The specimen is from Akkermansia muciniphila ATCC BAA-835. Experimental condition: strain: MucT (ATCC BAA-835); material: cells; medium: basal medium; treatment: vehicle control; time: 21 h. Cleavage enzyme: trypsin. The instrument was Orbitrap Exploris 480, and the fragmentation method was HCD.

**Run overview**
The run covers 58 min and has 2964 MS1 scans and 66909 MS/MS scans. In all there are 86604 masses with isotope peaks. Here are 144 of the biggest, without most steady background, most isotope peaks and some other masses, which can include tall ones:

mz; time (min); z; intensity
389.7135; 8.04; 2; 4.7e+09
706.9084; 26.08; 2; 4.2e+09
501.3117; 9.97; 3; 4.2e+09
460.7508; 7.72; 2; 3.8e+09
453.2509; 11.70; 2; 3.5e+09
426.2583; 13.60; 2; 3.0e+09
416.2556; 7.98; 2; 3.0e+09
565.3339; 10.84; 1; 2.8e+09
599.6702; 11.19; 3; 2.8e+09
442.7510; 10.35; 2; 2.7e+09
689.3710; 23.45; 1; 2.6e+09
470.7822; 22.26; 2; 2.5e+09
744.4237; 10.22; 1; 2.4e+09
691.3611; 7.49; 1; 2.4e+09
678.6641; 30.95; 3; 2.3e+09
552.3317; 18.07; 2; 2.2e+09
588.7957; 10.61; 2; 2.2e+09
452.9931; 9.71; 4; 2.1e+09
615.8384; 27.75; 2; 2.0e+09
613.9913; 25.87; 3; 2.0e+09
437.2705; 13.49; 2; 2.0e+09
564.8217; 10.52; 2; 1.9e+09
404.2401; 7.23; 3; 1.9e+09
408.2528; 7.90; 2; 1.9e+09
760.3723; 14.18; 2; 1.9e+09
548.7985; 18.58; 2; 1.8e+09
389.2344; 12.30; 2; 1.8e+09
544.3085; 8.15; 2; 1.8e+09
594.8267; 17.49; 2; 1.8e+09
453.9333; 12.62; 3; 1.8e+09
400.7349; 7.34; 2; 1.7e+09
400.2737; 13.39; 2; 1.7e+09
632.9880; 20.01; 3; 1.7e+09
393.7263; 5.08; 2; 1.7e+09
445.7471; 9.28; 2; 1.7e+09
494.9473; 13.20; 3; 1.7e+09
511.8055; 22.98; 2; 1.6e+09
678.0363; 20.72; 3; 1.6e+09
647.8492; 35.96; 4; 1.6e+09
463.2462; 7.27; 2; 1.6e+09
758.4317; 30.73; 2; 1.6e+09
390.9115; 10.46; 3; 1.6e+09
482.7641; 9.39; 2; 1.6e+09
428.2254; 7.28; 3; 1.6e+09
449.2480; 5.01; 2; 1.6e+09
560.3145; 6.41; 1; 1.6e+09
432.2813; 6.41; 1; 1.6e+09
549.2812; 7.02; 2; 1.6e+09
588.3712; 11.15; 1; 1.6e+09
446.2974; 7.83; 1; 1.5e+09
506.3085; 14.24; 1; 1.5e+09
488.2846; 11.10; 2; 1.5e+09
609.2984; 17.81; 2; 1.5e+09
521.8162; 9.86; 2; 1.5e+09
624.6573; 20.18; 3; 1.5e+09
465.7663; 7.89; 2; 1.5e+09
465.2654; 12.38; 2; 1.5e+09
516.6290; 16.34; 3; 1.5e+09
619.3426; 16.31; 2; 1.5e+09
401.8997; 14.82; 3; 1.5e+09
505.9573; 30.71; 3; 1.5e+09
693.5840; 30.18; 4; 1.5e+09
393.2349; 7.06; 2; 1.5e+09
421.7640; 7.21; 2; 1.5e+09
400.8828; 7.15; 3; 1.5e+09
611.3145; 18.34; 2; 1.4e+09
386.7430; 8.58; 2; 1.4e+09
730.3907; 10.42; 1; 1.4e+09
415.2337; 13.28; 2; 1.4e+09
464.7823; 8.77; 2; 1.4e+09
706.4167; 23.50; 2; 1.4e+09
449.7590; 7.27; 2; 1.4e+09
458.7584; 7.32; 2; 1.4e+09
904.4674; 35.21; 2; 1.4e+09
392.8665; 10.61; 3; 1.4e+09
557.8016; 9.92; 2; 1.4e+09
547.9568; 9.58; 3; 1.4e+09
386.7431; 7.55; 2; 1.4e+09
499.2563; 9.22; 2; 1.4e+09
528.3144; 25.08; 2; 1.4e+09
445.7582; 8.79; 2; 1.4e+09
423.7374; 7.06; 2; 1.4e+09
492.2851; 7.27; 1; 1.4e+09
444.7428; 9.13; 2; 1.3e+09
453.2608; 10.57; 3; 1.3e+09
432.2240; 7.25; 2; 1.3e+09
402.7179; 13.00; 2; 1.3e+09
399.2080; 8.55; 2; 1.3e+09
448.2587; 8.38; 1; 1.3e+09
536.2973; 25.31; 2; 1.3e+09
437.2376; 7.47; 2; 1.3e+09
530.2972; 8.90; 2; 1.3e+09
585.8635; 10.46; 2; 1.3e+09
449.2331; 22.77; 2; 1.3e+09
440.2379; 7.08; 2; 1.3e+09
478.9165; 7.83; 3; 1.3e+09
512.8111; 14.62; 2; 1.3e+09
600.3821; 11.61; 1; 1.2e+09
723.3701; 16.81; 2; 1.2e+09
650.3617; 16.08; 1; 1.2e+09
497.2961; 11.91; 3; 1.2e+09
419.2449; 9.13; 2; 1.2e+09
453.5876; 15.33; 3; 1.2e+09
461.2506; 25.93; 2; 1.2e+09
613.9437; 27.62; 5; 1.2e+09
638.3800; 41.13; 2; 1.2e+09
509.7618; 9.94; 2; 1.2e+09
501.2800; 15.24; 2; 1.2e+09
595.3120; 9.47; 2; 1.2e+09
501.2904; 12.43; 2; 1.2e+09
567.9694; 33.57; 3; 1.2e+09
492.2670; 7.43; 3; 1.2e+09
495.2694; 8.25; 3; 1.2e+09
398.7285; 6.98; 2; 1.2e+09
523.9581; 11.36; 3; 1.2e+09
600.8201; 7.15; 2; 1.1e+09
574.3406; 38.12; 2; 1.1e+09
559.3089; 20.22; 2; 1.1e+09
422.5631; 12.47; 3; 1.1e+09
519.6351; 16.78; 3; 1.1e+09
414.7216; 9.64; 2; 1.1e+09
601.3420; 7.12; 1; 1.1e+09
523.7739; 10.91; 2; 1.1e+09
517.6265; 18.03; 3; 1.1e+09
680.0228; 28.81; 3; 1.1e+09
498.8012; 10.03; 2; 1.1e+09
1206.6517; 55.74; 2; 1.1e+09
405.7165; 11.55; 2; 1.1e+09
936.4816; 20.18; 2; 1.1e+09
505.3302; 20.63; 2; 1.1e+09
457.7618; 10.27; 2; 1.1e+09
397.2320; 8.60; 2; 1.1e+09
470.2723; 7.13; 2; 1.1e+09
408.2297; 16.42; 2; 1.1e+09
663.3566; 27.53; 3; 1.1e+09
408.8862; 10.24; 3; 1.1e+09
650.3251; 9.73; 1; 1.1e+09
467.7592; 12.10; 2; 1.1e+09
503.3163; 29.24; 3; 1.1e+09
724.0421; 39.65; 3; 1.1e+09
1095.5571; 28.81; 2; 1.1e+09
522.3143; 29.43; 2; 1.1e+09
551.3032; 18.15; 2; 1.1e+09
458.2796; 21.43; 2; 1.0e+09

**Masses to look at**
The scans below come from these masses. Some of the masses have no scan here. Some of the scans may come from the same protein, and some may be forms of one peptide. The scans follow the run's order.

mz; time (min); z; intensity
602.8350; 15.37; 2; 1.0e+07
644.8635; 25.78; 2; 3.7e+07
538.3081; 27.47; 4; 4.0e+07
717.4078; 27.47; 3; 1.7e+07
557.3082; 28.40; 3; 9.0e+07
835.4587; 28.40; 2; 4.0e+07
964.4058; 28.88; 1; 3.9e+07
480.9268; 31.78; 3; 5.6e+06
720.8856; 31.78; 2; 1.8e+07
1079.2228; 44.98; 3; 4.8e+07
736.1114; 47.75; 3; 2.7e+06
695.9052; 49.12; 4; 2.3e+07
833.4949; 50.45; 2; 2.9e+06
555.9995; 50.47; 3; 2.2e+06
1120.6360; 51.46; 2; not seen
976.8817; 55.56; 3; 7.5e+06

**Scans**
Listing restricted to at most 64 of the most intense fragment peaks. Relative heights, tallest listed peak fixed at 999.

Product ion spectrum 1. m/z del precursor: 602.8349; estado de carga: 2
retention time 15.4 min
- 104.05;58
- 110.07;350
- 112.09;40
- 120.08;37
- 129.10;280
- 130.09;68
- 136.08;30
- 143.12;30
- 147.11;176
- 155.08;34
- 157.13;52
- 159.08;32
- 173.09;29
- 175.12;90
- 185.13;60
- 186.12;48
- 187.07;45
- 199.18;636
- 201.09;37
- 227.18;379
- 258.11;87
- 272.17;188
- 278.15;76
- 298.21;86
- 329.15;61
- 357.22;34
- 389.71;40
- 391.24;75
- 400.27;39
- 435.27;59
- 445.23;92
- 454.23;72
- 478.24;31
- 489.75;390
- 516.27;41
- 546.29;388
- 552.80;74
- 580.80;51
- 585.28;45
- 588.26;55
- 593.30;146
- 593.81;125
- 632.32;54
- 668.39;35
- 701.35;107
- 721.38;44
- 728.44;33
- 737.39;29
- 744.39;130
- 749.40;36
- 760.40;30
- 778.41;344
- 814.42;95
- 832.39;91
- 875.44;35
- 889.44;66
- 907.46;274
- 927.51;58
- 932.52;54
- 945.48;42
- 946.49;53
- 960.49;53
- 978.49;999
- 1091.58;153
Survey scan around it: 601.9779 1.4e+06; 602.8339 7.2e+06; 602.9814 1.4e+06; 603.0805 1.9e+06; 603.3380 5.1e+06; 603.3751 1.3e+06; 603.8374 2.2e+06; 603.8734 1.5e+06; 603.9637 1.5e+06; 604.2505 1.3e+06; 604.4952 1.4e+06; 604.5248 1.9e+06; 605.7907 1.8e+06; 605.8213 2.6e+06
Possible peptides:
1. ILAEGKSDLMK 0.99
Source protein: DNA topoisomerase (Amuc_0898, B2UQJ6)
Ions assigned:
104.05	immonium M
129.10	y1-H2O
130.09	y1-NH3
147.11	y1
157.13	internal LA-CO
159.08	internal EG-CO
173.09	internal AE-CO
185.13	internal LA
186.12	internal GK
187.07	internal EG
199.18	a2
201.09	internal AE
227.18	b2
258.11	internal AEG
278.15	y2
298.21	b3
389.71	y7++
391.24	y3
445.23	y8-H2O++
454.23	y8++
489.75	y9++
546.29	y10++
593.30	y5
721.38	y6
760.40	y7-H2O
778.41	y7
814.42	b8
889.44	y8-H2O
907.46	y8
927.51	b9
960.49	y9-H2O
978.49	y9
1091.58	y10

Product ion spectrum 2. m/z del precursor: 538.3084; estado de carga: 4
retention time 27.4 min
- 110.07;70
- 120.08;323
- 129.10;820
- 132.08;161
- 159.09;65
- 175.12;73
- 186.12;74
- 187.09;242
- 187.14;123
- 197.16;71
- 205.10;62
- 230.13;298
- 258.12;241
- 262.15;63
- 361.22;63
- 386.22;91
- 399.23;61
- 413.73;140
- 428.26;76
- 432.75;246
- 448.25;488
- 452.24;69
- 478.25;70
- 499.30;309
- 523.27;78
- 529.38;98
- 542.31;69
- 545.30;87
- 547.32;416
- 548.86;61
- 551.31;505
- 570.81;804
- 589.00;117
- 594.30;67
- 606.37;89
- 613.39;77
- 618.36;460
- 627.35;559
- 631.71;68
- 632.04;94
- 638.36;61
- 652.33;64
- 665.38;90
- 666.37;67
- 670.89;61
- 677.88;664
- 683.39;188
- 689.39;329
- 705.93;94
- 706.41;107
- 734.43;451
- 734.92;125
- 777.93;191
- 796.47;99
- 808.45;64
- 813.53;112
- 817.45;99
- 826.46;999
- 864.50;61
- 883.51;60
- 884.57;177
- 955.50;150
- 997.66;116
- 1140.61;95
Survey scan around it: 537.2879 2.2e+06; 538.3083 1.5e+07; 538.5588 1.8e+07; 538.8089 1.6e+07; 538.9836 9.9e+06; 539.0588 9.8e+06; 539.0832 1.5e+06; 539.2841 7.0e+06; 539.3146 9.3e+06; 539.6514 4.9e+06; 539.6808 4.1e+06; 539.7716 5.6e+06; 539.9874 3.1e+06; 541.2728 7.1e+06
Possible peptides:
1. AWKIPSLTLGKEHAAVSVSR 0.99
Source protein: DNA topoisomerase (Amuc_0898, B2UQJ6)
Ions assigned:
110.07	immonium H
159.09	immonium W
175.12	y1
186.12	internal GK
230.13	a2
258.12	b2
262.15	y2
361.22	y3
386.22	b3
399.23	internal PSLT
413.73	y8++
428.26	internal WKI
448.25	y4
478.25	y9++
499.30	b4
547.32	y5
551.31	y16+++
570.81	y11++
589.00	y17+++
618.36	y6
627.35	y12++
631.71	y18+++
632.04	y18+++ M+1
665.38	b6-H2O
677.88	y13++
683.39	b6
689.39	y7
777.93	y15++
796.47	b7
808.45	y8-H2O
817.45	y16-H2O++
826.46	y8
955.50	y9
1140.61	y11

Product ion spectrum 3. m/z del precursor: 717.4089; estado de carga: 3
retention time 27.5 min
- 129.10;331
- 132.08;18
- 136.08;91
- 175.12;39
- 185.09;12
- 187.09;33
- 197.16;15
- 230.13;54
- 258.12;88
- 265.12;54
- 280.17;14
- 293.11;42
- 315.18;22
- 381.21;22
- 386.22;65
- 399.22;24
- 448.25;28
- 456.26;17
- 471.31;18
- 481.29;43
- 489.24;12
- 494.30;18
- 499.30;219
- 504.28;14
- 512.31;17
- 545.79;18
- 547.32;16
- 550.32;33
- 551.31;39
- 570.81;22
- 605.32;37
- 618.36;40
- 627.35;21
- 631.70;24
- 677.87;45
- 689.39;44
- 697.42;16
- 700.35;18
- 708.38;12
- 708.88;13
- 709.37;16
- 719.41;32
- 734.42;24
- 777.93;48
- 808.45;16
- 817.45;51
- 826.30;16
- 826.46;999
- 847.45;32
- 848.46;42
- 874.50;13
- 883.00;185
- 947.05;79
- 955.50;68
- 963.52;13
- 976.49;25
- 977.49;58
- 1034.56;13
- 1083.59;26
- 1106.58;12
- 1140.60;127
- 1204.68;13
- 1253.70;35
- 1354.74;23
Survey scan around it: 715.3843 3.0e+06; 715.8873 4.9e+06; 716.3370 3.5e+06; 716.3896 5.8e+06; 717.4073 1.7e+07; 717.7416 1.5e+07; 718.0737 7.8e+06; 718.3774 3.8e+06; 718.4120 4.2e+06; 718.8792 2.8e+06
The same neutral mass as scan 2, at another charge and at about the same time. The peaks in common include that scan's y7, y8, y9, y11++, y12++, y13++, y15++ and y18+++.
Possible peptides:
1. AWKIPSLTLGKEHAAVSVSR 0.99
Source protein: DNA topoisomerase (Amuc_0898, B2UQJ6)
Ions assigned:
175.12	y1
185.09	internal PS
230.13	a2
258.12	b2
315.18	internal WK
386.22	b3
399.22	internal PSLT
448.25	y4
471.31	a4
481.29	b4-H2O
499.30	b4
512.31	internal PSLTL
547.32	y5
570.81	y11++
618.36	y6
627.35	y12++
631.70	y18+++
677.87	y13++
689.39	y7
734.42	y14++
777.93	y15++
817.45	y16-H2O++
826.46	y8
883.00	y17++
947.05	y18++
955.50	y9
1083.59	y10
1253.70	y12
1354.74	y13
Probable second peptide in the scan: EYYEELTETVR, charge 2, m/z 716.34; its peaks: b2 293.11, y4 504.28, y5 605.32, y7 847.45, y8 976.49

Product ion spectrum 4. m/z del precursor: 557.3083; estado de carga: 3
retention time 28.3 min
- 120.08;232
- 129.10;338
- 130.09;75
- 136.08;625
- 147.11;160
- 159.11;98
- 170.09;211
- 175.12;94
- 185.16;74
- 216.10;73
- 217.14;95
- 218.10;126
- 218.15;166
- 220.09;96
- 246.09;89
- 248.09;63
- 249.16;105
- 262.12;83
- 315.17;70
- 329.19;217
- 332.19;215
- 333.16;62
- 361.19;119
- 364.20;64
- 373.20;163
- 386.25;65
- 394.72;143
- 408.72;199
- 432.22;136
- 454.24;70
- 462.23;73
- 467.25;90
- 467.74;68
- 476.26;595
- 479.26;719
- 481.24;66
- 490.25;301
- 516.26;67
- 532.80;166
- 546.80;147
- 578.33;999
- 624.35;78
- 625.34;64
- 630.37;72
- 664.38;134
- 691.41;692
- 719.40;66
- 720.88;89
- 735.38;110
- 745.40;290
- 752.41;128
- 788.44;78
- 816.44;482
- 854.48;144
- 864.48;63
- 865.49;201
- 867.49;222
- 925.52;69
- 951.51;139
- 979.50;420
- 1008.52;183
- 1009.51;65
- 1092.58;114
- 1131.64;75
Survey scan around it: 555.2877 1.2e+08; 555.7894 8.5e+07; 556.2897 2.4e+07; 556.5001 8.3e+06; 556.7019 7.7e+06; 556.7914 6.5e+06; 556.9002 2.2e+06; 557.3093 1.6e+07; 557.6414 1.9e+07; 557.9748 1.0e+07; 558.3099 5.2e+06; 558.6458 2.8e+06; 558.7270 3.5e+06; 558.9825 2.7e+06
Possible peptides:
1. TKRPFDAYLVFNAK 0.99
Source protein: DNA topoisomerase (Amuc_0898, B2UQJ6)
Ions assigned:
120.08	immonium F
129.10	y1-H2O
130.09	y1-NH3
136.08	immonium Y
147.11	y1
218.15	y2
262.12	internal FN
315.17	y3-NH3
332.19	y3
333.16	internal FNA
361.19	internal VFN
364.20	b6-H2O++
373.20	b6++
386.25	b3
408.72	b7++
432.22	internal VFNA
479.26	y4
481.24	b8-H2O++
490.25	b8++
516.26	internal RPFD
546.80	b9++
578.33	y5
630.37	b5
691.41	y6
720.88	y12++
745.40	b6
788.44	a7
816.44	b7
854.48	y7
925.52	y8
951.51	a8
979.50	b8
1092.58	b9

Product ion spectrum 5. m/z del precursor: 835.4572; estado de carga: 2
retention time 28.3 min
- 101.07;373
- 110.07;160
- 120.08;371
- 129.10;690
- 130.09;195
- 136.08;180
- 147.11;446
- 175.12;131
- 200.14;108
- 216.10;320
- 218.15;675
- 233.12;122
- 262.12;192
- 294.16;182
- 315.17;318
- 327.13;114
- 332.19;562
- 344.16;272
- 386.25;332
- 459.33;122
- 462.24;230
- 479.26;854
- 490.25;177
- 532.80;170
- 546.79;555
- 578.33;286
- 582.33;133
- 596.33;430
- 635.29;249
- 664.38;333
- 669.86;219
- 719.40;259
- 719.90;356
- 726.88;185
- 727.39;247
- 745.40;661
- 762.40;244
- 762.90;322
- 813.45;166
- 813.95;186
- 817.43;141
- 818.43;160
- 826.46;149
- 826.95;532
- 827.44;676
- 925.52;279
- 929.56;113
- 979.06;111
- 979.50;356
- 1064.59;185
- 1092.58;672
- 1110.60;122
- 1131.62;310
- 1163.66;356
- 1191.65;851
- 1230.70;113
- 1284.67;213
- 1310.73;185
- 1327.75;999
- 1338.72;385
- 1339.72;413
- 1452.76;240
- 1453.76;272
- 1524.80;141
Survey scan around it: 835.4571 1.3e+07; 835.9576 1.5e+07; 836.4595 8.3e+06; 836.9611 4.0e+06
The same neutral mass as scan 4, at another charge and at about the same time. Shared peaks include scan 4's b9, b9++, y1, y2, y3, y4, y5 and y8.
Possible peptides:
1. TKRPFDAYLVFNAK 0.99
Source protein: DNA topoisomerase (Amuc_0898, B2UQJ6)
Ions assigned:
120.08	immonium F
129.10	y1-H2O
130.09	y1-NH3
136.08	immonium Y
147.11	y1
200.14	y2-H2O
218.15	y2
262.12	internal FN
315.17	y3-NH3
332.19	y3
386.25	b3
462.24	y4-NH3
479.26	y4
490.25	b8++
546.79	b9++
578.33	y5
596.33	b10++
669.86	b11++
726.88	b12++
727.39	b6-H2O
745.40	b6
762.40	b13++
762.90	b13++ M+1
826.46	parent-H2O++
826.95	parent-NH3++
827.44	parent-NH3++ M+1
925.52	y8
979.50	b8
1064.59	a9
1092.58	b9
1163.66	a10
1191.65	b10
1284.67	y11
1310.73	a11
1338.72	b11
1339.72	b11 M+1
1452.76	b12
1453.76	b12 M+1

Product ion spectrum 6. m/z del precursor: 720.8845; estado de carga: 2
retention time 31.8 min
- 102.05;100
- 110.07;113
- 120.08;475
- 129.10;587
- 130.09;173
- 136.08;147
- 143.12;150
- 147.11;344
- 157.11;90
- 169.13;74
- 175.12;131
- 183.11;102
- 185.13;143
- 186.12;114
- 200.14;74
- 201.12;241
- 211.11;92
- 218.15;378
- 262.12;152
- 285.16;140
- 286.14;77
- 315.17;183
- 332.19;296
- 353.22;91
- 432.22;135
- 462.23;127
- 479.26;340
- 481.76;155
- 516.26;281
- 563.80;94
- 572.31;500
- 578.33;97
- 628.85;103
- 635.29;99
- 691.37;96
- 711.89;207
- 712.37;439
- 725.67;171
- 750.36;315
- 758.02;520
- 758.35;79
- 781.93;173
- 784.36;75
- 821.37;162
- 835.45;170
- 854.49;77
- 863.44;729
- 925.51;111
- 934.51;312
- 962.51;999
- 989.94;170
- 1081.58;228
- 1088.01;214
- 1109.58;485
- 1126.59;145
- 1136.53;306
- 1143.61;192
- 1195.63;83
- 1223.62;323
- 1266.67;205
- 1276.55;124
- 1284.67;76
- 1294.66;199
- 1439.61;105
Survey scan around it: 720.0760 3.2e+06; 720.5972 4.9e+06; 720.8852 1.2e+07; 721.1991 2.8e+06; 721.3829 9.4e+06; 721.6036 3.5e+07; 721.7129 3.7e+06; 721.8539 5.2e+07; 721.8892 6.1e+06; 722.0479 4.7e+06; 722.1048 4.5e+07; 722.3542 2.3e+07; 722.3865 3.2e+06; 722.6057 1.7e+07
Relative to scan 5, the neutral mass is about 229.15 Da lighter. Recurring here: that scan's y1, y2, y3, y4, y5 and y8. Shifted by that mass, divided by the ion's charge: scan 5's b6 to 516.26 (b4 here), b8 to 750.36 (b6 here), b9 to 863.44 (b7 here), b9++ to 432.22 (b7++ here), b10 to 962.51 (b8 here).
Possible peptides:
1. RPFDAYLVFNAK 0.99
Source protein: DNA topoisomerase (Amuc_0898, B2UQJ6)
Ions assigned:
120.08	immonium F
129.10	y1-H2O
130.09	y1-NH3
136.08	immonium Y
147.11	y1
200.14	y2-H2O
201.12	y2-NH3
218.15	y2
262.12	internal FN
315.17	y3-NH3
332.19	y3
432.22	b7++
462.23	y4-NH3
479.26	y4
481.76	b8++
516.26	b4
578.33	y5
712.37	parent-NH3++
750.36	b6
835.45	a7
863.44	b7
925.51	y8
934.51	a8
962.51	b8
1081.58	a9
1109.58	b9
1195.63	a10
1223.62	b10
1266.67	a11
1294.66	b11
Probable second peptide in the scan: EVGINVPPVTFYKYSSSGHWNNTMR, charge 4, m/z 721.60; its peaks: y1 175.12, b3 286.14, y5 635.29, y6 821.37, y11 1276.55, y12 1439.61

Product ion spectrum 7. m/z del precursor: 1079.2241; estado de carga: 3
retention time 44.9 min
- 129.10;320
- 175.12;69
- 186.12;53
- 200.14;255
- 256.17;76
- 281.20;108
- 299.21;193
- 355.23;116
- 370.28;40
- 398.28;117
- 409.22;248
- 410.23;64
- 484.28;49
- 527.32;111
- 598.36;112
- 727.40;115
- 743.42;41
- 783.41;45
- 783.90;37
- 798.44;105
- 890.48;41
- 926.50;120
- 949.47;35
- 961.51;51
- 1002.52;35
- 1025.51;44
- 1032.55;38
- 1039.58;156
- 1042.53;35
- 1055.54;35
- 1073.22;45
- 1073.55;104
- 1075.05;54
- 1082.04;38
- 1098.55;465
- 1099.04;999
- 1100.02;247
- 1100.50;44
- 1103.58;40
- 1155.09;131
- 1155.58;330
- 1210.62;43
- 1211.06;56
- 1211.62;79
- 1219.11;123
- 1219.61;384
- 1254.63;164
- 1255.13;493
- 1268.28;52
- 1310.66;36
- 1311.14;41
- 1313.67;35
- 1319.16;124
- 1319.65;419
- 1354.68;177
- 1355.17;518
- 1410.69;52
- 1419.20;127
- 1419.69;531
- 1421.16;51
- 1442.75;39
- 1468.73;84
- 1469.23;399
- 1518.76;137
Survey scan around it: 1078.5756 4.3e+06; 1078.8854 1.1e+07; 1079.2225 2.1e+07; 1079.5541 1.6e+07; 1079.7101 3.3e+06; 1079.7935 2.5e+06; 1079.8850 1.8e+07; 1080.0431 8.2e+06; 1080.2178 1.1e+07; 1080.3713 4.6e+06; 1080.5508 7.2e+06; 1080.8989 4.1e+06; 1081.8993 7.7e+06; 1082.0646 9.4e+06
Possible peptides: no reliable match

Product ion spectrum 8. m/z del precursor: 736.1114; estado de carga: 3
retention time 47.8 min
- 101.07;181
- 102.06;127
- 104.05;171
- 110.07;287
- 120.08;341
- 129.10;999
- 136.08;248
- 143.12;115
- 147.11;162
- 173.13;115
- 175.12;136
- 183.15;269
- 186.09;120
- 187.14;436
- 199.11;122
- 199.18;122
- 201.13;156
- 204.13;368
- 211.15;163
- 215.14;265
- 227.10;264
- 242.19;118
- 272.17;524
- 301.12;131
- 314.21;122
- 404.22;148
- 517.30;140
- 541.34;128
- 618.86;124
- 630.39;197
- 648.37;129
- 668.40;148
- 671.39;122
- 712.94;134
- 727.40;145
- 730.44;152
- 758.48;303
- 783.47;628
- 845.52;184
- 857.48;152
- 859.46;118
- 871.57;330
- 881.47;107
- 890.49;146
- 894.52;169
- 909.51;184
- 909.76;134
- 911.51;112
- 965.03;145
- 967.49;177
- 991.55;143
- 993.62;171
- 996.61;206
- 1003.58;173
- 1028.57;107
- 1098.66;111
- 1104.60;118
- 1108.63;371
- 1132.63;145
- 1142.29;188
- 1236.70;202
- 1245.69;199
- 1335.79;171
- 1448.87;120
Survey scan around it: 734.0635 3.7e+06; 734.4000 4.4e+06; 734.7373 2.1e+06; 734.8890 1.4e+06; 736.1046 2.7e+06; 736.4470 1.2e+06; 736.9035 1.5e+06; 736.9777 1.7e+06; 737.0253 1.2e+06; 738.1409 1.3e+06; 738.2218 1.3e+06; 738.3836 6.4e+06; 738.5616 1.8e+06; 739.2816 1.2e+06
Possible peptides:
1. TILGREIPLDQVLKILAEGK 0.99
Source protein: DNA topoisomerase (Amuc_0898, B2UQJ6)
Ions assigned:
101.07	immonium Q
102.06	immonium E
129.10	y1-H2O
147.11	y1
187.14	a2
204.13	y2
215.14	b2
404.22	y4
517.30	y5
541.34	b5
618.86	b11++
630.39	y6
668.40	b12++
730.44	parent-NH3+++
758.48	y7
783.47	b7
845.52	b15++
871.57	y8
993.62	b9
996.61	y18++
1108.63	b10
1236.70	b11
1335.79	b12
1448.87	b13

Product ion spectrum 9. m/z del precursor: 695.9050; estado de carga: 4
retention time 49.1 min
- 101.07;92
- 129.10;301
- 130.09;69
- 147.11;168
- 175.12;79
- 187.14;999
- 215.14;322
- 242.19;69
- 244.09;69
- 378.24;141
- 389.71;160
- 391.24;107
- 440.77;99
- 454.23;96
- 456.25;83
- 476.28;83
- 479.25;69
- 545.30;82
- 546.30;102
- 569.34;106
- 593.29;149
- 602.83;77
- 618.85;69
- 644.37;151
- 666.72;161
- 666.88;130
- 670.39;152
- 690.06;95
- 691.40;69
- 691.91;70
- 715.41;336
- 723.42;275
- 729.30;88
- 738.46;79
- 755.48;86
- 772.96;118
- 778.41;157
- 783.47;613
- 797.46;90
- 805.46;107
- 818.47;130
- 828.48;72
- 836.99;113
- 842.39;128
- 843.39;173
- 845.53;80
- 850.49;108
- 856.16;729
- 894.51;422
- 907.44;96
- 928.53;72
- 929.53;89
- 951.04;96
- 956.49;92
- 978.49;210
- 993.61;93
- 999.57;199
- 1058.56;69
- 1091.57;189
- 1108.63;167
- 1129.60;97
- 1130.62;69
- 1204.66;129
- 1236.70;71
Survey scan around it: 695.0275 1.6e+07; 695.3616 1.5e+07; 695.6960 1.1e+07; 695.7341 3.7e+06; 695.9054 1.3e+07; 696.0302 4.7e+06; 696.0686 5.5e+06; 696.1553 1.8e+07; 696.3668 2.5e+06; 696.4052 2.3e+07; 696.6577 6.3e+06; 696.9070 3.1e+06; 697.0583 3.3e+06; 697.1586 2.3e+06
Relative to scan 8, the neutral mass is about 574.28 Da heavier. Recurring here: scan 8's b2, b7, b9, b10, b11, b11++ and y1. Shifted by that mass: scan 8's y2 to 778.41 (y7 here), y4 to 978.49 (y9 here), y5 to 1091.57 (y10 here), y6 to 1204.66 (y11 here).
Possible peptides:
1. TILGREIPLDQVLKILAEGKSDLMK 0.99
Source protein: DNA topoisomerase (Amuc_0898, B2UQJ6)
Ions assigned:
101.07	immonium Q
129.10	y1-H2O
130.09	y1-NH3
147.11	y1
187.14	a2
215.14	b2
242.19	internal LK
244.09	internal DQ
389.71	y7++
391.24	y3
440.77	b8++
454.23	y8++
456.25	internal LGRE
593.29	y5
602.83	y11++
618.85	b11++
666.72	y18+++
666.88	y12++
670.39	b6
691.40	parent-H2O++++
723.42	y13++
755.48	a7
772.96	y14++
778.41	y7
783.47	b7
797.46	b22+++
818.47	y22+++
828.48	y15-NH3++
836.99	y15++
856.16	y23+++
894.51	y16++
951.04	y17++
978.49	y9
993.61	b9
999.57	y18++
1091.57	y10
1108.63	b10
1204.66	y11
1236.70	b11

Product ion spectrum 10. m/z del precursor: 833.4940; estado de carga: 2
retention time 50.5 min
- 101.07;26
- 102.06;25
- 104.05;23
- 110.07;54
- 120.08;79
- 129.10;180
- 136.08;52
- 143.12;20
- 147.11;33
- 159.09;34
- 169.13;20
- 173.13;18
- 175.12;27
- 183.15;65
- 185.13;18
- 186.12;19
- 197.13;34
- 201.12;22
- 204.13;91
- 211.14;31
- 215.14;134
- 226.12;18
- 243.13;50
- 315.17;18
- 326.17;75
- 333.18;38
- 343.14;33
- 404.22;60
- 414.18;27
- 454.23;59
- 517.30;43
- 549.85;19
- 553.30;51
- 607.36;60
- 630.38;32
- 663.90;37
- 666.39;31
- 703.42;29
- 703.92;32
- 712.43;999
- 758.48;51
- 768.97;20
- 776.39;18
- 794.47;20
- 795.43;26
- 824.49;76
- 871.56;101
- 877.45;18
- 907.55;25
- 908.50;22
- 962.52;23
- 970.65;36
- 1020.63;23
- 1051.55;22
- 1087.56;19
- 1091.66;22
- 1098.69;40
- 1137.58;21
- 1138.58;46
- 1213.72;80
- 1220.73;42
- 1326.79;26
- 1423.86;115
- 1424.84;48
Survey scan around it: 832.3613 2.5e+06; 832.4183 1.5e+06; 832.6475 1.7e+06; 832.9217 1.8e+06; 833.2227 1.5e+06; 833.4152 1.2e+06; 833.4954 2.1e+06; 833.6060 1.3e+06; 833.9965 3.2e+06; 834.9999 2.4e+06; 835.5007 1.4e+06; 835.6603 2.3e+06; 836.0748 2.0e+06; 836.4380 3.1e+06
Relative to scan 8, this peptide measures about 540.34 Da lighter. Recurring here: that scan's y1, y2, y4, y5, y6, y7 and y8. Shifted by that mass: scan 8's b7 to 243.13 (b2 here).
Possible peptides:
1. EIPLDQVLKILAEGK 0.99
Source protein: DNA topoisomerase (Amuc_0898, B2UQJ6)
Ions assigned:
101.07	immonium Q
102.06	a1
129.10	y1-H2O
147.11	y1
183.15	internal IP-CO
185.13	internal LA
186.12	y2-H2O
204.13	y2
211.14	internal IP
215.14	a2
243.13	b2
315.17	y3-H2O
326.17	internal PLD
333.18	y3
404.22	y4
454.23	internal PLDQ
517.30	y5
549.85	y10++
553.30	internal PLDQV
607.36	y11++
630.38	y6
663.90	y12++
666.39	internal PLDQVL
703.92	y13-NH3++
712.43	y13++
758.48	y7
768.97	y14++
795.43	b7
824.49	parent-H2O++
871.56	y8
908.50	b8
1098.69	y10
1213.72	y11
1326.79	y12
1423.86	y13

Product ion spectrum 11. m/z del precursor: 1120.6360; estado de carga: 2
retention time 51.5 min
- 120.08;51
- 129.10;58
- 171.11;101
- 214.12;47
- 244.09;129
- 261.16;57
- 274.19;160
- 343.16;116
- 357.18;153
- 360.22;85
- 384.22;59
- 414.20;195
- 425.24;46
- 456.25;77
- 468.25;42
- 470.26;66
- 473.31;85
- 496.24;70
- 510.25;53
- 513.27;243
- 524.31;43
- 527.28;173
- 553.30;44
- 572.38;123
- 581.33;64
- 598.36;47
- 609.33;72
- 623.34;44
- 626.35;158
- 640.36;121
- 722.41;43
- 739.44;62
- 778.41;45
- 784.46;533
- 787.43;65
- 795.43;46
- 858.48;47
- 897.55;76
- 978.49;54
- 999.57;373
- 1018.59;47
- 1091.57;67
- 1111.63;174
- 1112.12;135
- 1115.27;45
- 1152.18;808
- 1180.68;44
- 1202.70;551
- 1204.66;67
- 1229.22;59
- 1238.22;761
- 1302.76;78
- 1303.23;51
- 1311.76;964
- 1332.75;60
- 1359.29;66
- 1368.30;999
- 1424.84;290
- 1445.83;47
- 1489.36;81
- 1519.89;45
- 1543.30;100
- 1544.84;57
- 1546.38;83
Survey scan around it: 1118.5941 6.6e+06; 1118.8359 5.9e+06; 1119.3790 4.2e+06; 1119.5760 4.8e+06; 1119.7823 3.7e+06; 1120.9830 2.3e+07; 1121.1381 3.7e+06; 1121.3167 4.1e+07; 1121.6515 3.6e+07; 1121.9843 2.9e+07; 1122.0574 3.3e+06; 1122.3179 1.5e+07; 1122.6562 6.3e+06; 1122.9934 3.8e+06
Relative to scan 9, this peptide measures about 540.33 Da lighter. Recurring here: that scan's y7, y9, y10, y11 and y18++.
Possible peptides:
1. EIPLDQVLKILAEGKSDLMK 0.90
Source protein: DNA topoisomerase (Amuc_0898, B2UQJ6)
Ions assigned:
129.10	y1-H2O
778.41	y7
795.43	b7
978.49	y9
999.57	y18++
1018.59	b9-H2O
1091.57	y10
1111.63	parent-H2O++
1112.12	parent-NH3++
1204.66	y11
1332.75	y12
1445.83	y13
1519.89	b14
Probable second peptide in the scan: VAVNEILFATPAVAAIIREGATQKIPDVIVGGK, charge 3, m/z 1120.98; its peaks: b2 171.11, y3 261.16, y4 360.22, b4 384.22, y5 473.31, b5 513.27, y6 572.38, b6 626.35, b7 739.44, y8 784.46, y9 897.55

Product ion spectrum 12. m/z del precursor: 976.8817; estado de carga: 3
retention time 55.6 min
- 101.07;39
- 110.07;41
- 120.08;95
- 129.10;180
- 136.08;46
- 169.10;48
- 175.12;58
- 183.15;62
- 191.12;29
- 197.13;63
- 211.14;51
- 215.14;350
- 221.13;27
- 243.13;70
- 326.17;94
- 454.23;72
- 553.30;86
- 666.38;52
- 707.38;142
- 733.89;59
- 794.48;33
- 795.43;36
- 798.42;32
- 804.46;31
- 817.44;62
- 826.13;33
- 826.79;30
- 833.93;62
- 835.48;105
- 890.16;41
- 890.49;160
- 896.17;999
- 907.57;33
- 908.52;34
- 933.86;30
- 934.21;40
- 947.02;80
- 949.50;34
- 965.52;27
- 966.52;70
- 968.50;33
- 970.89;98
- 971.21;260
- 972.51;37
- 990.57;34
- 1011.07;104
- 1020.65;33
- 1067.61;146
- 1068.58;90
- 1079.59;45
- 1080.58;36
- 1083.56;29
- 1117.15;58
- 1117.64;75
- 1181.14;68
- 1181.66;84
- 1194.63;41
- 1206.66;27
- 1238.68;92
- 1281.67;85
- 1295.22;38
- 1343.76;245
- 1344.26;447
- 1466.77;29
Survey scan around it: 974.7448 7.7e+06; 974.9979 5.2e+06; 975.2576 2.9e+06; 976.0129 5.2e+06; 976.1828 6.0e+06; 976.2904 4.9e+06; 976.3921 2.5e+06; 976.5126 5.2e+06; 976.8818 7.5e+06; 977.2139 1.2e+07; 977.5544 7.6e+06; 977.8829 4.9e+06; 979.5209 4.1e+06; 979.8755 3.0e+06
Compared with scan 11, the neutral mass is about 688.37 Da heavier. Shared peaks include scan 11's b7. Moved by the same mass, divided by the ion's charge: that scan's y7 to 1466.77 (y13 here), y18++ to 1343.76 (y24++ here).
Possible peptides:
1. EIPLDQVLKILAEGKSDLMKGFISQR 0.99
Source protein: DNA topoisomerase (Amuc_0898, B2UQJ6)
Ions assigned:
101.07	immonium Q
120.08	immonium F
175.12	y1
183.15	internal IP-CO
211.14	internal IP
215.14	a2
243.13	b2
326.17	internal PLD
454.23	internal PLDQ
553.30	internal PLDQV
666.38	internal PLDQVL
707.38	y6
733.89	y13++
795.43	b7
798.42	y14++
833.93	y15++
835.48	y7
890.49	y16++
896.17	y24+++
908.52	b8
947.02	y17++
949.50	y8-NH3
966.52	y8
970.89	parent-H2O+++
971.21	parent-NH3+++
1011.07	y18++
1067.61	y19++
1079.59	y9
1117.15	y20++
1194.63	y10
1238.68	y22++
1281.67	y11
1295.22	y23++
1343.76	y24++
1344.26	y24++ M+1
1466.77	y13

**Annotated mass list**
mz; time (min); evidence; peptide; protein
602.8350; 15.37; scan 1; ILAEGKSDLMK; DNA topoisomerase (B2UQJ6)
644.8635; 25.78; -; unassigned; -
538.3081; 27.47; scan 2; AWKIPSLTLGKEHAAVSVSR; DNA topoisomerase (B2UQJ6)
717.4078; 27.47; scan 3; AWKIPSLTLGKEHAAVSVSR; DNA topoisomerase (B2UQJ6)
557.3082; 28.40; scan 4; TKRPFDAYLVFNAK; DNA topoisomerase (B2UQJ6)
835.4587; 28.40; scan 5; TKRPFDAYLVFNAK; DNA topoisomerase (B2UQJ6)
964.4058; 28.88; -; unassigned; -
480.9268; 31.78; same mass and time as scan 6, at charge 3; RPFDAYLVFNAK; DNA topoisomerase (B2UQJ6)
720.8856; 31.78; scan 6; RPFDAYLVFNAK; DNA topoisomerase (B2UQJ6)
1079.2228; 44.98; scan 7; unassigned; -
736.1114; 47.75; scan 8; TILGREIPLDQVLKILAEGK; DNA topoisomerase (B2UQJ6)
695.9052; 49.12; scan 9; TILGREIPLDQVLKILAEGKSDLMK; DNA topoisomerase (B2UQJ6)
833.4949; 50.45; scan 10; EIPLDQVLKILAEGK; DNA topoisomerase (B2UQJ6)
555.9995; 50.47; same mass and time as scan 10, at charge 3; EIPLDQVLKILAEGK; DNA topoisomerase (B2UQJ6)
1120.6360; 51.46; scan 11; EIPLDQVLKILAEGKSDLMK; DNA topoisomerase (B2UQJ6)
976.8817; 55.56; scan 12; EIPLDQVLKILAEGKSDLMKGFISQR; DNA topoisomerase (B2UQJ6)

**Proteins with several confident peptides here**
- Scans 1, 2, 3, 4, 5, 6, 8, 9, 10, 11 and 12: 9 peptides of DNA topoisomerase (Amuc_0898, B2UQJ6). These scans cover residues 750-814 of its 869 residues.